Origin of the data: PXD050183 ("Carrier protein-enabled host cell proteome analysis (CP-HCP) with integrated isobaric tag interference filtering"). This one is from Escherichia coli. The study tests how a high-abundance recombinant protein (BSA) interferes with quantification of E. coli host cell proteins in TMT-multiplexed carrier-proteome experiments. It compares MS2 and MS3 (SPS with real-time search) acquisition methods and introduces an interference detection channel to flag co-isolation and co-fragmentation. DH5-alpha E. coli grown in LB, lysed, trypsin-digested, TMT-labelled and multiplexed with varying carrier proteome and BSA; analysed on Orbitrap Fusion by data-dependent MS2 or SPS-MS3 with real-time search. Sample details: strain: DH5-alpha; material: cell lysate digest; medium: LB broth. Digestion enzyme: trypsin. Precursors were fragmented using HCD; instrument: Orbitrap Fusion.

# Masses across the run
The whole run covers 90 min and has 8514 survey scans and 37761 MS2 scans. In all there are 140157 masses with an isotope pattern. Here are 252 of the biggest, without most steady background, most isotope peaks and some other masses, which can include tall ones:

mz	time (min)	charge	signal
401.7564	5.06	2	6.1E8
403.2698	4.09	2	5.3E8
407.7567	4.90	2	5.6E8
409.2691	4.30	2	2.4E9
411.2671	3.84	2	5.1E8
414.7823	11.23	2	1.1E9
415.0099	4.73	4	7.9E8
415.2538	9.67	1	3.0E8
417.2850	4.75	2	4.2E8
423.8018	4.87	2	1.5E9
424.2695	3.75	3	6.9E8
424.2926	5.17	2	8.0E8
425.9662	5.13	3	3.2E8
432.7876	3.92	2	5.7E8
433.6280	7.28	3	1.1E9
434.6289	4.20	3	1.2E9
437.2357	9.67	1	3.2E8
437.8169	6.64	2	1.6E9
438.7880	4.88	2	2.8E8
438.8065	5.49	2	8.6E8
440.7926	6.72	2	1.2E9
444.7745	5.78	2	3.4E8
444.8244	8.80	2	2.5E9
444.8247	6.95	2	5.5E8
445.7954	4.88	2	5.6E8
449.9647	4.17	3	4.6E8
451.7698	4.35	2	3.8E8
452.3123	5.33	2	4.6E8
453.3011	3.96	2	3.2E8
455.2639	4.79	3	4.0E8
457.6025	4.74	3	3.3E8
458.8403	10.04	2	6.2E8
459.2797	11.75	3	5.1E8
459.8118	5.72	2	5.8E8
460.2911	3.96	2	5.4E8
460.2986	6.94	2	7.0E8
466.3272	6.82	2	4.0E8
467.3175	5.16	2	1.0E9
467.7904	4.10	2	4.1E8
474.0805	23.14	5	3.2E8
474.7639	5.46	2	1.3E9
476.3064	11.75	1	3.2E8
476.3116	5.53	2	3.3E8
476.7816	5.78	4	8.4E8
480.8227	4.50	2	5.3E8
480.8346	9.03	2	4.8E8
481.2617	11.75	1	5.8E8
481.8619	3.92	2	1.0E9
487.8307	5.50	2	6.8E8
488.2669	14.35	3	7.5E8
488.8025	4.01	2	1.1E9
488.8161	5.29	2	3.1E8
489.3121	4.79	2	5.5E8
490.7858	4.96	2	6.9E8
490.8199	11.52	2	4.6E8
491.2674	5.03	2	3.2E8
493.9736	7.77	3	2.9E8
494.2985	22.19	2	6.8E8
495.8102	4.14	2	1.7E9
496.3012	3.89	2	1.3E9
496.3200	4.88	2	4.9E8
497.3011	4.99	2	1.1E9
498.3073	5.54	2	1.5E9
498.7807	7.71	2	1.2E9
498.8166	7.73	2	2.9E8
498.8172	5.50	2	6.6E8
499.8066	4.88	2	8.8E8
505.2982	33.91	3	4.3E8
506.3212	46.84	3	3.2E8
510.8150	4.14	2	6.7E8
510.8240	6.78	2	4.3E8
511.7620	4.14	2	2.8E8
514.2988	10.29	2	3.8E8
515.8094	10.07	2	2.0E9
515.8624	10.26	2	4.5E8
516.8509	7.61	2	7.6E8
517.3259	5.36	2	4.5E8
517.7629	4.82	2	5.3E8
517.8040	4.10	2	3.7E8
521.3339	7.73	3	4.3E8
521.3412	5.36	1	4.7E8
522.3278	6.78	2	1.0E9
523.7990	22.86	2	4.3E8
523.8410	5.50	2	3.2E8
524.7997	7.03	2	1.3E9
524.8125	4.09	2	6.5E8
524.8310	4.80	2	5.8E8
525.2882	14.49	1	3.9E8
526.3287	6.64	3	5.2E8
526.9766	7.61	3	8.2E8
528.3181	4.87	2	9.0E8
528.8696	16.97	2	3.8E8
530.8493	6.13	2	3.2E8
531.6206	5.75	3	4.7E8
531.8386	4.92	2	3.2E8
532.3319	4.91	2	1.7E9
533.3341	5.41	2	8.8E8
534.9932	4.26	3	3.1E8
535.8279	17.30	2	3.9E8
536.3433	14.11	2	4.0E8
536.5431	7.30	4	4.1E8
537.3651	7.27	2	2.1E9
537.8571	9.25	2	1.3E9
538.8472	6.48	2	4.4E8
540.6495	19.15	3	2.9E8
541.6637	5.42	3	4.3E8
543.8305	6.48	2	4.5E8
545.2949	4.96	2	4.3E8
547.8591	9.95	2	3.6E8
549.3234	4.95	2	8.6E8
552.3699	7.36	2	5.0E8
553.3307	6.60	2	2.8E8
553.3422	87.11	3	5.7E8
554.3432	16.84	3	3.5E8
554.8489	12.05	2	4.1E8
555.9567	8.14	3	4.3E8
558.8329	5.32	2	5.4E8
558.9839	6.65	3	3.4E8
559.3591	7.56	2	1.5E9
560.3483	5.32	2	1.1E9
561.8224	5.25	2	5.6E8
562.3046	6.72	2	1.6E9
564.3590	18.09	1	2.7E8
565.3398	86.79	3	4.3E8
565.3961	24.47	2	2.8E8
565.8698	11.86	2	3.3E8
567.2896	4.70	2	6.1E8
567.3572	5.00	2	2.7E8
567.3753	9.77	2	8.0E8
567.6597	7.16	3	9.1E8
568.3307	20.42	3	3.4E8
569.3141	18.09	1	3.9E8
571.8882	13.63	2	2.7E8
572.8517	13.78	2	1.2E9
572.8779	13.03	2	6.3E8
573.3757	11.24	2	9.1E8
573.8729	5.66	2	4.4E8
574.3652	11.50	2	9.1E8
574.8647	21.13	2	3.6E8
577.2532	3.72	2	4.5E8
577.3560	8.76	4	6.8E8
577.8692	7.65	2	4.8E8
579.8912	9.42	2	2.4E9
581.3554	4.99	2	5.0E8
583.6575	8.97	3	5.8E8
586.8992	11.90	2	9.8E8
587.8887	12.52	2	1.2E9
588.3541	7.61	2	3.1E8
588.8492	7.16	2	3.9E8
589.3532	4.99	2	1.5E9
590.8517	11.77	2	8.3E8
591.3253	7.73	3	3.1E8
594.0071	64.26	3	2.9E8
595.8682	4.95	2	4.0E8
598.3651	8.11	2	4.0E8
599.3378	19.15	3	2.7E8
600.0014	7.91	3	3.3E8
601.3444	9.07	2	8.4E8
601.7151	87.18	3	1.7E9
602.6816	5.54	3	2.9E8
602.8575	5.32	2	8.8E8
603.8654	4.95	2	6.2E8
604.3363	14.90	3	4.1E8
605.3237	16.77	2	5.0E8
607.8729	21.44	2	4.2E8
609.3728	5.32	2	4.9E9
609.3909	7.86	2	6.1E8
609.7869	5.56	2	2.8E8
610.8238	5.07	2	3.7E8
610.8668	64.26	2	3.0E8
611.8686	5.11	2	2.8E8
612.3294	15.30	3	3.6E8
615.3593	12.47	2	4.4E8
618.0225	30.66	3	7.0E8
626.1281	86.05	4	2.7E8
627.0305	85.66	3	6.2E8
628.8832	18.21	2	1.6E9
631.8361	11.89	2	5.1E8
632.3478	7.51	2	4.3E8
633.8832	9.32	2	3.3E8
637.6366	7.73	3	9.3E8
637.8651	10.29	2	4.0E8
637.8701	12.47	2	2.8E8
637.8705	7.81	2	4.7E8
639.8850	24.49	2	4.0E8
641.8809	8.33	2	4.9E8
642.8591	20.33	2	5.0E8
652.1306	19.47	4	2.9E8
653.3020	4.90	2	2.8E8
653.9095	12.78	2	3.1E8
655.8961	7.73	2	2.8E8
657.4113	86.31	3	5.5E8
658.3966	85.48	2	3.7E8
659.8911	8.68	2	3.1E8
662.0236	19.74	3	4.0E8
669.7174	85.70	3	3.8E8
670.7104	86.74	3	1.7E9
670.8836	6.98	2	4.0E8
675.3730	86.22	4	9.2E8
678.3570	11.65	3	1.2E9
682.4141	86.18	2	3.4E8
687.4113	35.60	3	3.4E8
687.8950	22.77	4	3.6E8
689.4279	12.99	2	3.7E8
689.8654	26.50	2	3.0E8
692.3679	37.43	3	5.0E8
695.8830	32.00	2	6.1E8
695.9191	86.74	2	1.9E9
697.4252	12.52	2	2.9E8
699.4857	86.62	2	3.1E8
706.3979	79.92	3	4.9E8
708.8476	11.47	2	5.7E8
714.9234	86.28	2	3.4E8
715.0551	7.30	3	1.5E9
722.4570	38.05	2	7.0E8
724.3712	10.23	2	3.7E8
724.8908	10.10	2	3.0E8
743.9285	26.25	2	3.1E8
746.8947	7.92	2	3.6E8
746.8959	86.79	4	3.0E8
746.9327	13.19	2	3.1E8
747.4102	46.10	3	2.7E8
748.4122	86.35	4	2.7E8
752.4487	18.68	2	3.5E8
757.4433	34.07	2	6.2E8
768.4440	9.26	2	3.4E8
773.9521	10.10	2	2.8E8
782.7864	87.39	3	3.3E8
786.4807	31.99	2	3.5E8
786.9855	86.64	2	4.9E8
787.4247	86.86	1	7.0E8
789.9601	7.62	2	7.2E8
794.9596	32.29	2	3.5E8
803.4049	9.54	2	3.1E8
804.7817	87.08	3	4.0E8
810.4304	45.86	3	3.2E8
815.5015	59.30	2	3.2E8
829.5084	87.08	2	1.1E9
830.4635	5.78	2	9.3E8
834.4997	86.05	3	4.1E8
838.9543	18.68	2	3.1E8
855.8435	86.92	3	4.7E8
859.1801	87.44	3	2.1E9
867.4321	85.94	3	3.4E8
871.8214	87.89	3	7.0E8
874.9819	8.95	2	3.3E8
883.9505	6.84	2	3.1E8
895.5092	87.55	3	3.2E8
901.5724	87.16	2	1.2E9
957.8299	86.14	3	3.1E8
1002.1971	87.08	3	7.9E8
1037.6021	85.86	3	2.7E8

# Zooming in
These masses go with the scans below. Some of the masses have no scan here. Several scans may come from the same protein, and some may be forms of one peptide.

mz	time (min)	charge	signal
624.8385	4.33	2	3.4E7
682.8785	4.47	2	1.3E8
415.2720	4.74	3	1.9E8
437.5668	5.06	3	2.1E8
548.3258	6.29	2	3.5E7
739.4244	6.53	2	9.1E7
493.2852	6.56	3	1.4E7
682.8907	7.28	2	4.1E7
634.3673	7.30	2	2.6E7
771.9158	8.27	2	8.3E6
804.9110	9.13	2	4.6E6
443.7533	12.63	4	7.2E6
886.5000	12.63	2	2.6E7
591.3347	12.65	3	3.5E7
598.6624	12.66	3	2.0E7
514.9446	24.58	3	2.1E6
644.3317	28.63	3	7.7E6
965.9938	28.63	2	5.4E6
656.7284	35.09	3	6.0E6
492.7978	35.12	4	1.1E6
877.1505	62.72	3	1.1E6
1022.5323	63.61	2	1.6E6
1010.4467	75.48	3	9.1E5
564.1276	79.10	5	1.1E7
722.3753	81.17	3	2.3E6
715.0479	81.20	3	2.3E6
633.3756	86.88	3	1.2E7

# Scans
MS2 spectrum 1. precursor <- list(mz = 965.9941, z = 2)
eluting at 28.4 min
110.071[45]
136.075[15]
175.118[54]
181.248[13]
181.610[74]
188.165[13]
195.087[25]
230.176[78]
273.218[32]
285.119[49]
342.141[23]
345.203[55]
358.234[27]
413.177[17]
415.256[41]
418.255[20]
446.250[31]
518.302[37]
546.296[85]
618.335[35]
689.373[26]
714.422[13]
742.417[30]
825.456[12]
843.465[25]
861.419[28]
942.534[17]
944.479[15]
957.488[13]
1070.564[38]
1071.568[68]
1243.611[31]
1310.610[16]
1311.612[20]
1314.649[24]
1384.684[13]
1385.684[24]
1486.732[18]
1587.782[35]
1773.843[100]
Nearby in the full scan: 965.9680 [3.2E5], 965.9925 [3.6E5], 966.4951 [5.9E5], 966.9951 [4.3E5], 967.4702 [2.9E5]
Labelled peaks:
imm(Y)	136.08
y1	175.12
b1	345.20
a2	418.26
b2	446.25
b4	618.34
b5	689.37
b7	861.42
parent-NH3 2+	957.49
y10	1070.56
b12	1310.61
b12 isotope	1311.61
y14	1384.68
Assignment: [TMT6plex]-DTTAAGDSFSAGYLAVR
Reliability: 0.99

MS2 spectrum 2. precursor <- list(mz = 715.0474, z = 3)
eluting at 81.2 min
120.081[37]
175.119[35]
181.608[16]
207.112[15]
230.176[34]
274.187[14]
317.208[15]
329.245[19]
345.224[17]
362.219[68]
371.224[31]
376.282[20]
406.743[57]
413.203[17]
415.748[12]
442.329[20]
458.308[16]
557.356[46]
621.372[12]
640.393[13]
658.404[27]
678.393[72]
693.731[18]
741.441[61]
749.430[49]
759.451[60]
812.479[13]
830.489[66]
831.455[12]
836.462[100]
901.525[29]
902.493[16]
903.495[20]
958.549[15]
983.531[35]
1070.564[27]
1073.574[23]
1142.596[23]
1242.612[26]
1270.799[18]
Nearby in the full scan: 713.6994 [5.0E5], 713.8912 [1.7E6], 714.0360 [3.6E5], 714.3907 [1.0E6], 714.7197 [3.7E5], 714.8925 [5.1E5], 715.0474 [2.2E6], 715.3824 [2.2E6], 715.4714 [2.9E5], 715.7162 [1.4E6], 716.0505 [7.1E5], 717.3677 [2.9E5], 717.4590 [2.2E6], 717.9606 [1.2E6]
Compared with scan 1, this peptide measures about 212.15 Da heavier. Recurring here: that scan's y1 and y10. Shifted by that mass: scan 1's b1 to 557.36 (b3 here), b2 to 658.40 (b4 here), b4 to 830.49 (b6 here), b5 to 901.53 (b7 here), b7 to 1073.57 (b9 here).
Labelled peaks:
imm(F)	120.08
y1	175.12
y2	274.19
y3	345.22
b2	442.33
y4	458.31
b3	557.36
y5	621.37
b4-H2O	640.39
b4	658.40
y6	678.39
b5-H2O	741.44
y7	749.43
b5	759.45
b6-H2O	812.48
b6	830.49
y8	836.46
b7	901.53
b8	958.55
y9	983.53
y10	1070.56
b9	1073.57
b10-H2O	1142.60
y12	1242.61
Assignment: [TMT6plex]-VIDTTAAGDSFSAGYLAVR
Reliability: 0.99

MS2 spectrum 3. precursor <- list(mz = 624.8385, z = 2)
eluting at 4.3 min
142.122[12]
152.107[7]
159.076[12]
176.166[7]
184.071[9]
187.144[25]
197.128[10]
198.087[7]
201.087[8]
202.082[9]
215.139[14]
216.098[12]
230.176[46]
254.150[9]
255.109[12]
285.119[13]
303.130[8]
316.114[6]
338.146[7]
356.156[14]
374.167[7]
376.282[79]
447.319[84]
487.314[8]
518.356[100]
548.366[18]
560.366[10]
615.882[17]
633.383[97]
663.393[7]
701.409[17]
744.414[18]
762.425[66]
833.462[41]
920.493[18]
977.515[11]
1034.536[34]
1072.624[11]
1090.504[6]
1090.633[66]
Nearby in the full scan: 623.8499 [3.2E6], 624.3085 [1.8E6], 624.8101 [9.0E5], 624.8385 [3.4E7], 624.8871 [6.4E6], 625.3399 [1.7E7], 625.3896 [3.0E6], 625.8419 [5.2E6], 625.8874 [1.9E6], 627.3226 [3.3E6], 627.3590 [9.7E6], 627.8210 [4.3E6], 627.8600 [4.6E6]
Labelled peaks:
internal-TG	159.08
internal-GGS-H2O	184.07
a2	187.14
b2-H2O	197.13
internal-TGG-H2O	198.09
internal-AE	201.09
internal-GGS	202.08
b2	215.14
internal-TGG	216.10
b3-H2O	254.15
internal-TGGS	303.13
internal-AED	316.11
y1	376.28
y2	447.32
y3	518.36
y4	633.38
y5-H2O	744.41
y5	762.43
y6	833.46
y7	920.49
y8	977.52
y9	1034.54
Assignment: LTGGSAEDAAK[TMT6plex]
Reliability: 0.99

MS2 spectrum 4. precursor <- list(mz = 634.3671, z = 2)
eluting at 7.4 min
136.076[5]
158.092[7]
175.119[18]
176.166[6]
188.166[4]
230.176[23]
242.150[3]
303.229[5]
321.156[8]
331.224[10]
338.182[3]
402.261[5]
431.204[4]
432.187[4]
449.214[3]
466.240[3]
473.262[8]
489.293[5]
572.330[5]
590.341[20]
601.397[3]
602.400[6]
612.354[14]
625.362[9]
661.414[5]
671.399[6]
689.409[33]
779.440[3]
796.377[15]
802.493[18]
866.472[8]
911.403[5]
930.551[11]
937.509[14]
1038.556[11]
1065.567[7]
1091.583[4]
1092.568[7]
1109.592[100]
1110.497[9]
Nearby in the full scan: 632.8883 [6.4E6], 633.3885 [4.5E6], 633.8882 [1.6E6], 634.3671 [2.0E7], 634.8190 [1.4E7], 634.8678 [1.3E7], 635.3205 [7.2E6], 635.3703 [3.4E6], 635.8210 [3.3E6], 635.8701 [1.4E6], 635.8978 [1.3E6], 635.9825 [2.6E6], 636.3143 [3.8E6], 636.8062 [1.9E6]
Labelled peaks:
imm(Y)	136.08
y1-NH3	158.09
y1	175.12
internal-IQ	242.15
a1	303.23
y2-NH3	321.16
b1	331.22
y2	338.18
b2	402.26
y3-NH3	449.21
y3	466.24
b3	489.29
b4-H2O	572.33
b4	590.34
parent-H2O 2+	625.36
a5	661.41
b5-H2O	671.40
b5	689.41
y6	779.44
b6	802.49
y7	866.47
b7	930.55
y8	937.51
Assignment: [TMT6plex]-TASTVIQYR
Reliability: 0.99

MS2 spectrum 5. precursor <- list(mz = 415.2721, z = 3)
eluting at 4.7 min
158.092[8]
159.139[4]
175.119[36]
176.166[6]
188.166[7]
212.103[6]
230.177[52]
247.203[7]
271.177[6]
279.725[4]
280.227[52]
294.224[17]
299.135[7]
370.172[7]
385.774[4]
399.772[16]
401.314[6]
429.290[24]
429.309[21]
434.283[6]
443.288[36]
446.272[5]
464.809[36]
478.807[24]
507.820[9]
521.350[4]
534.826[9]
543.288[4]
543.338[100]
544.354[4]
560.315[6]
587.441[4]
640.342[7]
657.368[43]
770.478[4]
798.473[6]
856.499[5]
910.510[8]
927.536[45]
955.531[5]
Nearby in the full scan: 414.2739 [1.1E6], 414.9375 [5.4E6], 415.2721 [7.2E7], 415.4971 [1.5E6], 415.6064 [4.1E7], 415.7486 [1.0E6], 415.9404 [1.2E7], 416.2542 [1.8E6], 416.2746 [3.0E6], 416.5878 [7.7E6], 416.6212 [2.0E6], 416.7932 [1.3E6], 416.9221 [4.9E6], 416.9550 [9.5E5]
Labelled peaks:
y1-NH3	158.09
y1	175.12
y2-NH3	271.18
internal-PNS	299.14
internal-PNSA	370.17
y4	446.27
y5-NH3	543.29
y5	560.32
y6-NH3	640.34
y6	657.37
Assignment: [TMT6plex]-K[TMT6plex]PNSALR
Reliability: 0.99

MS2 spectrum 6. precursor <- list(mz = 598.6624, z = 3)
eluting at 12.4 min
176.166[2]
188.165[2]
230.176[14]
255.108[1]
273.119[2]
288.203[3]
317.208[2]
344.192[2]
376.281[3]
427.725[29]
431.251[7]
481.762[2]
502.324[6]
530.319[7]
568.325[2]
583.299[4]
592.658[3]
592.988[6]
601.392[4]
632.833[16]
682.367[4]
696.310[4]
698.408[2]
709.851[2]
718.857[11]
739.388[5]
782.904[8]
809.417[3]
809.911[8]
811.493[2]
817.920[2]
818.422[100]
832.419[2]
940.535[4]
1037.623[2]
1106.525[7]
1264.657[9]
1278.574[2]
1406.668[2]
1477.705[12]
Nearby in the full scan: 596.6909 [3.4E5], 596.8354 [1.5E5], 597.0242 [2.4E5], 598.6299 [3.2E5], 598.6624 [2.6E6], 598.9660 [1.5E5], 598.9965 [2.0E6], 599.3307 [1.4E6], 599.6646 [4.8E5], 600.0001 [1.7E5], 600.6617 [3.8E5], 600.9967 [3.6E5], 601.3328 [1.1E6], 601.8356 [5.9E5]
Labelled peaks: no ion series assigned
Assignment: no peptide assigned

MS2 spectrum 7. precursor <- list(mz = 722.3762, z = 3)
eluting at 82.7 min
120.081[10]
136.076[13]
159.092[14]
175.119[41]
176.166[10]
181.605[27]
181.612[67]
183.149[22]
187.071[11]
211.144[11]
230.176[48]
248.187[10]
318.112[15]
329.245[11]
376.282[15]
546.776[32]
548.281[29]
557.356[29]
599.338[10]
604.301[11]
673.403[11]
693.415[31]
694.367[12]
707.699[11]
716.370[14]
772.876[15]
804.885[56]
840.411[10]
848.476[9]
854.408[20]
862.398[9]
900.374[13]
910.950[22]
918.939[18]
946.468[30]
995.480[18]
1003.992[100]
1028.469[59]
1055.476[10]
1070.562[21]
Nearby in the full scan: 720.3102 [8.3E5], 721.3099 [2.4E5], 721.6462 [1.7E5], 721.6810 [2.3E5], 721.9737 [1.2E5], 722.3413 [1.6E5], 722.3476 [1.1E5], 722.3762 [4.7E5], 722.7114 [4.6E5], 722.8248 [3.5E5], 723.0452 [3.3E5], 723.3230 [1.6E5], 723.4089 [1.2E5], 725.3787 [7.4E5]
Labelled peaks:
imm(F)	120.08
imm(Y)	136.08
y1	175.12
parent-H2O 3+	716.37
y16 2+	804.89
y17 2+	862.40
y18 2+	918.94
y10	1070.56
Assignment: [TMT6plex]-VIDTTAAGDSFSAGYLAVR, carrying a sodium ion in place of a proton (+21.982 Da) at an undetermined site
Reliability: 0.40
Close rivals: other (0.60)

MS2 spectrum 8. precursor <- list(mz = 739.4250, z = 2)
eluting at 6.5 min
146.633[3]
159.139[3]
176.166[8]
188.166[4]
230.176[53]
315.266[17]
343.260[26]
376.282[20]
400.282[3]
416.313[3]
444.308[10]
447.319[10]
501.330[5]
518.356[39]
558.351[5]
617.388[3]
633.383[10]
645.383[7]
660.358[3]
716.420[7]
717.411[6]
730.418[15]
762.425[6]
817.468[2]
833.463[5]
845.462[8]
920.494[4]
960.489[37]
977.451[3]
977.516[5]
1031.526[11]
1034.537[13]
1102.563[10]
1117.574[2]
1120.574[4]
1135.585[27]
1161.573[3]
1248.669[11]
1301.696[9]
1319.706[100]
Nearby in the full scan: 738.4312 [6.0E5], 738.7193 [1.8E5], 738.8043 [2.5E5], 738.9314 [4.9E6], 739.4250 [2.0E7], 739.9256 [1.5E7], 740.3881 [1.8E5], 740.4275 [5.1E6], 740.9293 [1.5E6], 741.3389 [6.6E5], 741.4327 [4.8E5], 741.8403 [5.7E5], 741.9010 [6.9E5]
Against scan 3, the neutral mass is about 229.17 Da heavier. The peaks in common include scan 3's y2, y3, y4, y5, y6, y7, y8 and y9. Moved by the same mass: scan 3's b2 to 444.31.
Labelled peaks:
a1	315.27
b1	343.26
y1	376.28
a2	416.31
b2	444.31
y2	447.32
b3	501.33
y3	518.36
b4	558.35
a5	617.39
y4	633.38
b5	645.38
b6	716.42
parent-H2O 2+	730.42
y5	762.43
a7	817.47
y6	833.46
b7	845.46
y7	920.49
b8	960.49
y8	977.52
b9	1031.53
y9	1034.54
b10	1102.56
y10-H2O	1117.57
y10	1135.59
Assignment: [TMT6plex]-LTGGSAEDAAK[TMT6plex]
Reliability: 0.99

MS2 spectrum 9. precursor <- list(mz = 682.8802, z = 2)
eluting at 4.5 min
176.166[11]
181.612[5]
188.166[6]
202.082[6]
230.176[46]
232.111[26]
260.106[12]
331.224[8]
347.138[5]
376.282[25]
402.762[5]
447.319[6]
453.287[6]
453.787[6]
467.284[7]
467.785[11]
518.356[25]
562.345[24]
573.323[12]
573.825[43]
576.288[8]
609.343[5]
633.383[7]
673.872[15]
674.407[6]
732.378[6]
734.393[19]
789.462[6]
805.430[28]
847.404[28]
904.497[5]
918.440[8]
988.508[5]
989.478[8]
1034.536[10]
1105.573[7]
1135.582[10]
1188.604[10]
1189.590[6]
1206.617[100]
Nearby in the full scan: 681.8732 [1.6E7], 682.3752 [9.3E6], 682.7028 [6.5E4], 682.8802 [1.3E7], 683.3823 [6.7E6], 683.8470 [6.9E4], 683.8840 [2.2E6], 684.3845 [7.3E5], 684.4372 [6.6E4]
Relative to scan 8, this peptide measures about 113.09 Da lighter. Shared peaks include scan 8's y1, y2, y3, y4 and y9. Shifted by that mass: that scan's b2 to 331.22 (b1 here), b7 to 732.38 (b6 here), b8 to 847.40 (b7 here), b9 to 918.44 (b8 here), b10 to 989.48 (b9 here).
Labelled peaks:
internal-GGS	202.08
b1	331.22
y1	376.28
y2	447.32
y3	518.36
y4	633.38
parent-H2O 2+	673.87
b6	732.38
b7	847.40
b8	918.44
b9	989.48
y9	1034.54
Assignment: [TMT6plex]-TGGSAEDAAK[TMT6plex]
Reliability: 0.99

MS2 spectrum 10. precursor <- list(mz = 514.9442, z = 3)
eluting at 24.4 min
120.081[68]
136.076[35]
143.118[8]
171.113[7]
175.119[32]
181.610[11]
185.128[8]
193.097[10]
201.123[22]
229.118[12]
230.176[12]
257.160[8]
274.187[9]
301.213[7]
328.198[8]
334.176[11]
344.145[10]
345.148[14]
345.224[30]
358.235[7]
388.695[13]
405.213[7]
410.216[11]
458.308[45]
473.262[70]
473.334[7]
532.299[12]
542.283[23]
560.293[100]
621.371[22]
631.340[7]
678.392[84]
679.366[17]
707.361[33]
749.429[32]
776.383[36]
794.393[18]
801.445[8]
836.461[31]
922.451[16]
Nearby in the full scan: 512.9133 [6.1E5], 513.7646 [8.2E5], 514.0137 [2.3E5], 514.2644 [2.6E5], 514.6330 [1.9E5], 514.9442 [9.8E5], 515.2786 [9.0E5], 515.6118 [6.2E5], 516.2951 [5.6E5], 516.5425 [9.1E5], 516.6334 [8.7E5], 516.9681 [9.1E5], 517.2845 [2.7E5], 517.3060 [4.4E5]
Against scan 2, this peptide measures about 600.31 Da lighter. The peaks in common include scan 2's y1, y2, y3, y4, y5, y6, y7 and y8.
Labelled peaks:
imm(F)	120.08
imm(Y)	136.08
internal-AV-CO	143.12
internal-AV	171.11
y1	175.12
internal-LA	185.13
y2-NH3	257.16
y2	274.19
y3-NH3	328.20
internal-GYL	334.18
y3	345.22
internal-AGYL	405.21
y4	458.31
y5	621.37
y6	678.39
a5	679.37
b5	707.36
y7	749.43
b6-H2O	776.38
b6	794.39
y8	836.46
b8	922.45
Assignment: [TMT6plex]-AGDSFSAGYLAVR
Reliability: 0.99

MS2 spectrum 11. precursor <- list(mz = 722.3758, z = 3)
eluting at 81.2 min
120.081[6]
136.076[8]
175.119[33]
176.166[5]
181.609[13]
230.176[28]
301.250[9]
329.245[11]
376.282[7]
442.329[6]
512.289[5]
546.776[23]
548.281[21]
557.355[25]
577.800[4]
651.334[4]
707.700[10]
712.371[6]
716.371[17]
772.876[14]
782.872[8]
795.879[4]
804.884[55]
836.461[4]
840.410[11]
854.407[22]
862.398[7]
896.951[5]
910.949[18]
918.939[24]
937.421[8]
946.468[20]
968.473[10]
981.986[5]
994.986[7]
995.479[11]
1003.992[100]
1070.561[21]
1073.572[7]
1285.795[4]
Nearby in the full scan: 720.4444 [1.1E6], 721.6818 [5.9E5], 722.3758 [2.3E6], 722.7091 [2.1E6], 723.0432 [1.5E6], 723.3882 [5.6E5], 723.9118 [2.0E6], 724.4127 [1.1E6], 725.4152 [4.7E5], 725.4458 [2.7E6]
Labelled peaks:
imm(F)	120.08
imm(Y)	136.08
y1	175.12
parent-H2O 3+	716.37
y16-H2O 2+	795.88
y16 2+	804.88
y8	836.46
y17 2+	862.40
y18 2+	918.94
y10	1070.56
Assignment: [TMT6plex]-VIDTTAAGDSFSAGYLAVR plus a sodium ion in place of a proton (+21.982 Da), site not determined
Reliability: 0.40
Close rivals: other (0.60)

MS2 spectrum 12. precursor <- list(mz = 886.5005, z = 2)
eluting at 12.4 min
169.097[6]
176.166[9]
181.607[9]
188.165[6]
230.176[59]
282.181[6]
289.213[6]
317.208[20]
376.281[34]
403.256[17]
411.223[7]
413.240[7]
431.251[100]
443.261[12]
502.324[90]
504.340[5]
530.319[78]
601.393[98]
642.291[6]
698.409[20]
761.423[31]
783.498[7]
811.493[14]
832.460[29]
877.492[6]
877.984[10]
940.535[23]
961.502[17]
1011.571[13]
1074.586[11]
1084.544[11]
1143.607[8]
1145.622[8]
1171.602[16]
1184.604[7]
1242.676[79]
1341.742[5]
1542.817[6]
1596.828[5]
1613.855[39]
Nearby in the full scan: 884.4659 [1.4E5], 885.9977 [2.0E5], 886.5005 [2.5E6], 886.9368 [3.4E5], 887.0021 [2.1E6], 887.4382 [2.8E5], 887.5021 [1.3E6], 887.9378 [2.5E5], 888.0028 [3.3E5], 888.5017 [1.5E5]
Labelled peaks:
internal-PA	169.10
internal-PAL	282.18
a1	289.21
b1	317.21
y1	376.28
a2	403.26
internal-PALE	411.22
b2-H2O	413.24
b2	431.25
a3	502.32
y2	504.34
b3	530.32
y3	601.39
b5	698.41
y4	761.42
a6	783.50
b6	811.49
y5	832.46
parent-H2O 2+	877.49
parent-NH3 2+	877.98
b7	940.54
y6	961.50
b8	1011.57
y7	1074.59
a9	1143.61
y8	1145.62
b9	1171.60
y9	1242.68
y10	1341.74
Assignment: [TMT6plex]-SNVPALEAC[Carbamidomethyl]PQK[TMT6plex]
Reliability: 0.99

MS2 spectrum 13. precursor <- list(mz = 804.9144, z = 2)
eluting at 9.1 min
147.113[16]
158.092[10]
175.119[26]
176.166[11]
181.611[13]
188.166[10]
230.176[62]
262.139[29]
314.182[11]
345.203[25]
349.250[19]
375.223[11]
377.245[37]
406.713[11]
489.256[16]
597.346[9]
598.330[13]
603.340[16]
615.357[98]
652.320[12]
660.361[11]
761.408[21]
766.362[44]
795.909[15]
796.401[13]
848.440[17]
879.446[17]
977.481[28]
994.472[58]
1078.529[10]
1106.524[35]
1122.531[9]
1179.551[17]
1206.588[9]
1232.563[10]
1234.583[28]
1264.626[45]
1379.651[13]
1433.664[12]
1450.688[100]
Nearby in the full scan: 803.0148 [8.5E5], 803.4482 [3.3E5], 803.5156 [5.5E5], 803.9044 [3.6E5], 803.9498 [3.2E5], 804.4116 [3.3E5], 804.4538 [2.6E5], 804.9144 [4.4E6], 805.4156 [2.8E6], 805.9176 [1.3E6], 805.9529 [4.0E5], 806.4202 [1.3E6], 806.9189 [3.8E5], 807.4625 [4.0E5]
Labelled peaks:
y1-NH3	158.09
y1	175.12
y3-NH3	314.18
b1	345.20
b3	489.26
y6-NH3	598.33
y6	615.36
b4	652.32
b5	766.36
parent-H2O 2+	795.91
parent-NH3 2+	796.40
b6	879.45
b7	994.47
b8	1122.53
b9	1179.55
y12	1264.63
Assignment: [TMT6plex]-DGSYNIDQGVGVR
Reliability: 0.99

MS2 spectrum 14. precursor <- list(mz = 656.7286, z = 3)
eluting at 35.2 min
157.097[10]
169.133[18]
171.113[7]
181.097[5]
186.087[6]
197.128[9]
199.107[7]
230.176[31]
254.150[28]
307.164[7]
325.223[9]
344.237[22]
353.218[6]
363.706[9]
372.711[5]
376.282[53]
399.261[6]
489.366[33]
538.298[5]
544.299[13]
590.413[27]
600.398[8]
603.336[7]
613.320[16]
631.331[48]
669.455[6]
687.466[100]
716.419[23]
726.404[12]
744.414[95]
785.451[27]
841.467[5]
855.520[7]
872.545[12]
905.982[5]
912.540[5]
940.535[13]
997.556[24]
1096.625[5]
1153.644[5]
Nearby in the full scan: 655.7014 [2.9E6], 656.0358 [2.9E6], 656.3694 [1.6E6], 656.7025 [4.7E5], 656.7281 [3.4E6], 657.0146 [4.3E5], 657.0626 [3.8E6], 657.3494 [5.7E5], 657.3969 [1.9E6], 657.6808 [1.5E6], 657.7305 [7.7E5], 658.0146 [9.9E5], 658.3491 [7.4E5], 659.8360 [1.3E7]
Labelled peaks:
internal-VG	157.10
internal-PV-CO	169.13
internal-PT-CO	171.11
internal-PT-H2O	181.10
internal-GQ	186.09
internal-PV	197.13
internal-PT	199.11
internal-PVG	254.15
y4 2+	344.24
internal-PVGV	353.22
y1	376.28
y5-H2O 2+	399.26
y2	489.37
internal-PVGVGQ	538.30
b3	544.30
y3	590.41
a4	603.34
b4-H2O	613.32
b4	631.33
y4-H2O	669.46
y4	687.47
a5	716.42
b5-H2O	726.40
b5	744.41
b6	841.47
y6-NH3	855.52
y6	872.55
a7	912.54
b7	940.54
b8	997.56
b9	1096.63
b10	1153.64
Assignment: [TMT6plex]-EGQSLPVGVGQPTLK[TMT6plex]
Reliability: 0.99

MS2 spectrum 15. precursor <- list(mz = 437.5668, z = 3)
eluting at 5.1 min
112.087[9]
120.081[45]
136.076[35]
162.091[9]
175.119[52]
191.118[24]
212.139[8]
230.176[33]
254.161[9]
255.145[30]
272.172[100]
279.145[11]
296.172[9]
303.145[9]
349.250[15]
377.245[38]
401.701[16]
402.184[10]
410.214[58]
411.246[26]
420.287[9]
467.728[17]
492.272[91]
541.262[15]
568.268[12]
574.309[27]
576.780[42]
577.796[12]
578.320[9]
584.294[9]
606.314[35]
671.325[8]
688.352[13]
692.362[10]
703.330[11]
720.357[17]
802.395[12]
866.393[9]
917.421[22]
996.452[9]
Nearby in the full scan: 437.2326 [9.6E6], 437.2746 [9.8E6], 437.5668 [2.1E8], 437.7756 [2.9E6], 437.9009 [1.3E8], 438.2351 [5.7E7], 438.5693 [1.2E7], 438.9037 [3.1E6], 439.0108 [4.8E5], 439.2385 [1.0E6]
Labelled peaks:
imm(R-NH3)	112.09
imm(F)	120.08
imm(Y)	136.08
y1	175.12
y2-H2O	254.16
y2-NH3	255.15
y2	272.17
y4 2+	296.17
y6-NH3 2+	401.70
y6 2+	410.21
y3-NH3	411.25
y7 2+	467.73
y4-NH3	574.31
b3	606.31
y5-NH3	688.35
b4-NH3	703.33
b4	720.36
y6-NH3	802.40
b5-NH3	866.39
y7-NH3	917.42
Assignment: [TMT6plex]-FDNNYRPR
Reliability: 0.99

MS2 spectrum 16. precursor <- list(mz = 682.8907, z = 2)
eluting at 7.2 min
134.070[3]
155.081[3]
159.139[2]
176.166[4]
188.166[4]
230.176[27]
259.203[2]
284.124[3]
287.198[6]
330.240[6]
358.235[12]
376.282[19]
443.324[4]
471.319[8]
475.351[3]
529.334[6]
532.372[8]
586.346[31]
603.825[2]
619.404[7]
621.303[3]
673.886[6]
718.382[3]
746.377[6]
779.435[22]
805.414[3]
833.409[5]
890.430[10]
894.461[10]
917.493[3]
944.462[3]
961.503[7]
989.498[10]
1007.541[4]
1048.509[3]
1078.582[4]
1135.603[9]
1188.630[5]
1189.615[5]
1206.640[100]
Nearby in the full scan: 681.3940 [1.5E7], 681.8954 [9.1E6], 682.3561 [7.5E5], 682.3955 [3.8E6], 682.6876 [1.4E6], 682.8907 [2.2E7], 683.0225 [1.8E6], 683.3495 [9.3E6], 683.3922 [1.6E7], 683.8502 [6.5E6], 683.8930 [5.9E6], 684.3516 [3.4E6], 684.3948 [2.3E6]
Labelled peaks:
a1	259.20
b1	287.20
a2	330.24
b2	358.24
y1	376.28
a3	443.32
b3	471.32
y2	475.35
y3	532.37
b4	586.35
y4	619.40
parent-H2O 2+	673.89
a5	718.38
b5	746.38
y5	779.44
a6	805.41
b6	833.41
b7	890.43
y6	894.46
a8	961.50
b8	989.50
y7	1007.54
y8	1078.58
Assignment: [TMT6plex]-GALDC[Carbamidomethyl]SGVK[TMT6plex]
Reliability: 0.99

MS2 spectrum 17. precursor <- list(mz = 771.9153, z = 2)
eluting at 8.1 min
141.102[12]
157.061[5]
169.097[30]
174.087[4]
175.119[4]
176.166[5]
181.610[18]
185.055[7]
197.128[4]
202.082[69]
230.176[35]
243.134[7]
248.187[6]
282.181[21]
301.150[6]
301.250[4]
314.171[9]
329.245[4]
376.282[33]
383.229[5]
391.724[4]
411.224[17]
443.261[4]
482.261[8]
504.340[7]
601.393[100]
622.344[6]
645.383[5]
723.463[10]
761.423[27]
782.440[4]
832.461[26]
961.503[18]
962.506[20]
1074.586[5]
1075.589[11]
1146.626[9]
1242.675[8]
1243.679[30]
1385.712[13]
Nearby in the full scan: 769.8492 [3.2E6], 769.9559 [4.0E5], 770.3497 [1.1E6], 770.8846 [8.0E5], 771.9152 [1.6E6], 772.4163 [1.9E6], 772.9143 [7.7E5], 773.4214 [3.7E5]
Relative to scan 12, the neutral mass is about 229.17 Da lighter. Shared peaks include scan 12's y1, y2, y3, y4, y5, y6, y7 and y9. Shifted by that mass: scan 12's b2 to 202.08, b3 to 301.15.
Labelled peaks:
internal-PA-CO	141.10
internal-PA	169.10
a2	174.09
b2-NH3	185.06
internal-VP	197.13
b2	202.08
internal-LE	243.13
internal-PAL	282.18
b3	301.15
internal-ALE	314.17
y1	376.28
internal-PALE	411.22
internal-PALEA	482.26
y2	504.34
y3	601.39
y4	761.42
y5	832.46
y6	961.50
y6 isotope	962.51
y7	1074.59
y9	1242.68
Assignment: SNVPALEAC[Carbamidomethyl]PQK[TMT6plex]
Reliability: 0.99

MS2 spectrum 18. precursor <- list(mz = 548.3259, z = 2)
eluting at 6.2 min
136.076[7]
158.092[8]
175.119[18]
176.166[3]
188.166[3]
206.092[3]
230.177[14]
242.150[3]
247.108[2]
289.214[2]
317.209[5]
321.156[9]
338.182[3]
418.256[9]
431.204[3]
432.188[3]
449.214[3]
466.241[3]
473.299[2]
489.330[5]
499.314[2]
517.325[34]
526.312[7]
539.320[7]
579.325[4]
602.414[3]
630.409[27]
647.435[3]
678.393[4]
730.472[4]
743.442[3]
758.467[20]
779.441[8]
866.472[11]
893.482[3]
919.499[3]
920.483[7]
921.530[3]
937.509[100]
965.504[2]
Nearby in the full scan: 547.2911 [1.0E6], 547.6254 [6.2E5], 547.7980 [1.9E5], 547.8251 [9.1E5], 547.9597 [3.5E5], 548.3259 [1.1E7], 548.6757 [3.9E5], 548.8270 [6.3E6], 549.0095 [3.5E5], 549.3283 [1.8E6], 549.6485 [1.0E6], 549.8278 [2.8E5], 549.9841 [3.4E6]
Against scan 4, this peptide measures about 172.08 Da lighter. The peaks in common include that scan's y1, y2, y3 and y6. Moved by the same mass: scan 4's b6 to 630.41 (b4 here), b7 to 758.47 (b5 here).
Labelled peaks:
imm(Y)	136.08
y1-NH3	158.09
y1	175.12
internal-IQ	242.15
y2-NH3	321.16
y2	338.18
y3-NH3	449.21
y3	466.24
parent-H2O 2+	539.32
y4	579.33
b4	630.41
y5	678.39
b5	758.47
y6	779.44
b6	921.53
Assignment: [TMT6plex]-STVIQYR
Reliability: 0.99

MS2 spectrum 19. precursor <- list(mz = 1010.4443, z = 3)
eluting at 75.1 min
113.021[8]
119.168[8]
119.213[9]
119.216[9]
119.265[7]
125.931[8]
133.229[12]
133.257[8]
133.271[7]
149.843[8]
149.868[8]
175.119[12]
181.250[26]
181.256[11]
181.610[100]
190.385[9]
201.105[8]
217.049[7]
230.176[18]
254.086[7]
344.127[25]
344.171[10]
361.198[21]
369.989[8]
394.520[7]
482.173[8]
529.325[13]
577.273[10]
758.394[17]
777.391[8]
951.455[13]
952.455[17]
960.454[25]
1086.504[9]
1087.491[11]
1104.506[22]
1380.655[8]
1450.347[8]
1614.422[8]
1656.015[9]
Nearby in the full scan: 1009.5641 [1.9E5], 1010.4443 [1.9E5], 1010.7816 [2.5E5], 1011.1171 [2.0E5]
Labelled peaks: no ion series assigned
Assignment: none found
Some peaks fit a peptide that may have been co-isolated: [TMT6plex]-LADNDSDGSPMDSDGEELSSSISEWR (3+, m/z 1010.11): y1 175.12, y2 361.20, y4 577.27, y6 777.39, y8 951.46, b7 960.45, b9 1104.51

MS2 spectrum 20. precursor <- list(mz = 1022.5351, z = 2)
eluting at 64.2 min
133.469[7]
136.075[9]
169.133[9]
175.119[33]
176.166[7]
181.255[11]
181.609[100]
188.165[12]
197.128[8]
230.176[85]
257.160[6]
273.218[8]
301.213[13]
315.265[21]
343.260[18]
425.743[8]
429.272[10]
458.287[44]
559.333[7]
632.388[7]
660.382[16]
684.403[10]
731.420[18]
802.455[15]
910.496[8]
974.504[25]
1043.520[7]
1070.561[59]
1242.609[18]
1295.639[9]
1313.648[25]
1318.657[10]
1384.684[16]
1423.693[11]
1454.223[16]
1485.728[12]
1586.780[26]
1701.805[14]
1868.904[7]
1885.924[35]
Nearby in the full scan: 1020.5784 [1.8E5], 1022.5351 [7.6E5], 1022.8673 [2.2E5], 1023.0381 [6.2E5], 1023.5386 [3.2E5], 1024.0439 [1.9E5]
Compared with scan 2, the neutral mass is about 99.06 Da lighter. Shared peaks include that scan's y1, y10 and y12. Shifted by that mass: that scan's b2 to 343.26 (b1 here), b3 to 458.29 (b2 here), b4 to 559.33 (b3 here), b5 to 660.38 (b4 here), b6 to 731.42 (b5 here).
Labelled peaks:
imm(Y)	136.08
y1	175.12
y2-NH3	257.16
a1	315.27
b1	343.26
b2	458.29
b3	559.33
a4	632.39
b4	660.38
b5	731.42
b6	802.46
b8	974.50
b9-H2O	1043.52
y10	1070.56
y12	1242.61
b11	1295.64
y13	1313.65
y14	1384.68
b13	1423.69
y15	1485.73
b14	1586.78
y17	1701.81
Assignment: [TMT6plex]-IDTTAAGDSFSAGYLAVR
Reliability: 0.99

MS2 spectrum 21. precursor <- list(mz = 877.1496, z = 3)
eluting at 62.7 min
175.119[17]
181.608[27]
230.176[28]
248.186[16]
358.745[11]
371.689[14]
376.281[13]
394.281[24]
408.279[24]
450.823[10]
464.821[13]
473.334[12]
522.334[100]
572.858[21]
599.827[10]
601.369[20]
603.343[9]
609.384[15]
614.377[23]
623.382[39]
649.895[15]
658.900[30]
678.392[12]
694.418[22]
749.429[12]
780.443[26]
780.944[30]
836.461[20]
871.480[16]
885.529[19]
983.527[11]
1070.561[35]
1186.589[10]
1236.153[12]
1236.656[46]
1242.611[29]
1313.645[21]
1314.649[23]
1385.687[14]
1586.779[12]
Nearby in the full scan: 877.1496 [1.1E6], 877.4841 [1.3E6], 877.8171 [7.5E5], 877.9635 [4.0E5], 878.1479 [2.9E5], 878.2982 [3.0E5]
Against scan 2, this peptide measures about 486.31 Da heavier. Shared peaks include scan 2's y1, y6, y7, y8, y9, y10 and y12.
Labelled peaks:
y1	175.12
b2 2+	358.75
b3 2+	408.28
b4 2+	464.82
b5 2+	522.33
b6 2+	572.86
b7-H2O 2+	614.38
b7 2+	623.38
b8-H2O 2+	649.90
b8 2+	658.90
y6	678.39
b9 2+	694.42
y7	749.43
b11 2+	780.44
b11 2+ isotope	780.94
y8	836.46
parent-NH3 3+	871.48
y9	983.53
y10	1070.56
y12	1242.61
y13	1313.65
y13 isotope	1314.65
y16	1586.78
Assignment: [TMT6plex]-EK[TMT6plex]VIDTTAAGDSFSAGYLAVR
Reliability: 0.99

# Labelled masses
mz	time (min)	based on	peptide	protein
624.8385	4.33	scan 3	LTGGSAEDAAK[TMT6plex]	kdgK
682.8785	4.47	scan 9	[TMT6plex]-TGGSAEDAAK[TMT6plex]	kdgK
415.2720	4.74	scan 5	[TMT6plex]-K[TMT6plex]PNSALR	rpsL
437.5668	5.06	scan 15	[TMT6plex]-FDNNYRPR	kdgK
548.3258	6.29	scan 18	[TMT6plex]-STVIQYR	kdgK
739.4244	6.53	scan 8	[TMT6plex]-LTGGSAEDAAK[TMT6plex]	kdgK
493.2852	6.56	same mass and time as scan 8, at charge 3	[TMT6plex]-LTGGSAEDAAK[TMT6plex]	kdgK
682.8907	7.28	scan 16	[TMT6plex]-GALDC[Carbamidomethyl]SGVK[TMT6plex]	rpsL
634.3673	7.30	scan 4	[TMT6plex]-TASTVIQYR	kdgK
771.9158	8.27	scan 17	SNVPALEAC[Carbamidomethyl]PQK[TMT6plex]	rpsL
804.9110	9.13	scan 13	[TMT6plex]-DGSYNIDQGVGVR	tldD
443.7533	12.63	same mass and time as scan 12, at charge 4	[TMT6plex]-SNVPALEAC[Carbamidomethyl]PQK[TMT6plex]	rpsL
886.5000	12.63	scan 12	[TMT6plex]-SNVPALEAC[Carbamidomethyl]PQK[TMT6plex]	rpsL
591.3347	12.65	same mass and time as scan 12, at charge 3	[TMT6plex]-SNVPALEAC[Carbamidomethyl]PQK[TMT6plex]	rpsL
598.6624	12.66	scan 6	no label	-
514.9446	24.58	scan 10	[TMT6plex]-AGDSFSAGYLAVR	kdgK
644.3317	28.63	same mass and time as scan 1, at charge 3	[TMT6plex]-DTTAAGDSFSAGYLAVR	kdgK
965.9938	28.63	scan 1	[TMT6plex]-DTTAAGDSFSAGYLAVR	kdgK
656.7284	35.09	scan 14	[TMT6plex]-EGQSLPVGVGQPTLK[TMT6plex]	tldD
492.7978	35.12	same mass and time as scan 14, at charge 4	[TMT6plex]-EGQSLPVGVGQPTLK[TMT6plex]	tldD
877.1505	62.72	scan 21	[TMT6plex]-EK[TMT6plex]VIDTTAAGDSFSAGYLAVR	kdgK
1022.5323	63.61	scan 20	[TMT6plex]-IDTTAAGDSFSAGYLAVR	kdgK
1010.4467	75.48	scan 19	no label	-
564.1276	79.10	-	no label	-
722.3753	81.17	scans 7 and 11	[TMT6plex]-VIDTTAAGDSFSAGYLAVR with a sodium ion in place of a proton (+21.982 Da) (unlocalised) (only a guess)	kdgK, if the peptide is right
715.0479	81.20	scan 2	[TMT6plex]-VIDTTAAGDSFSAGYLAVR	kdgK
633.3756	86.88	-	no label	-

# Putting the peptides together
- Scans 1, 2, 3, 4, 8, 9, 10, 15, 18, 20 and 21: 10 peptides of 2-dehydro-3-deoxygluconokinase (kdgK, P37647). These scans cover residues 165-172, 254-285 and 290-298 of its 309 residues. Scans 7 and 11 may belong here too.
- Scans 5, 12, 16 and 17: 3 peptides of Small ribosomal subunit protein uS12 (rpsL, P0A7S5). These scans cover residues 19-30, 44-50 and 100-108 of its 124 residues.
- Scans 13 and 14: 2 peptides of Metalloprotease TldD (tldD, P0AGG8). These scans cover residues 57-69 and 457-471 of its 481 residues.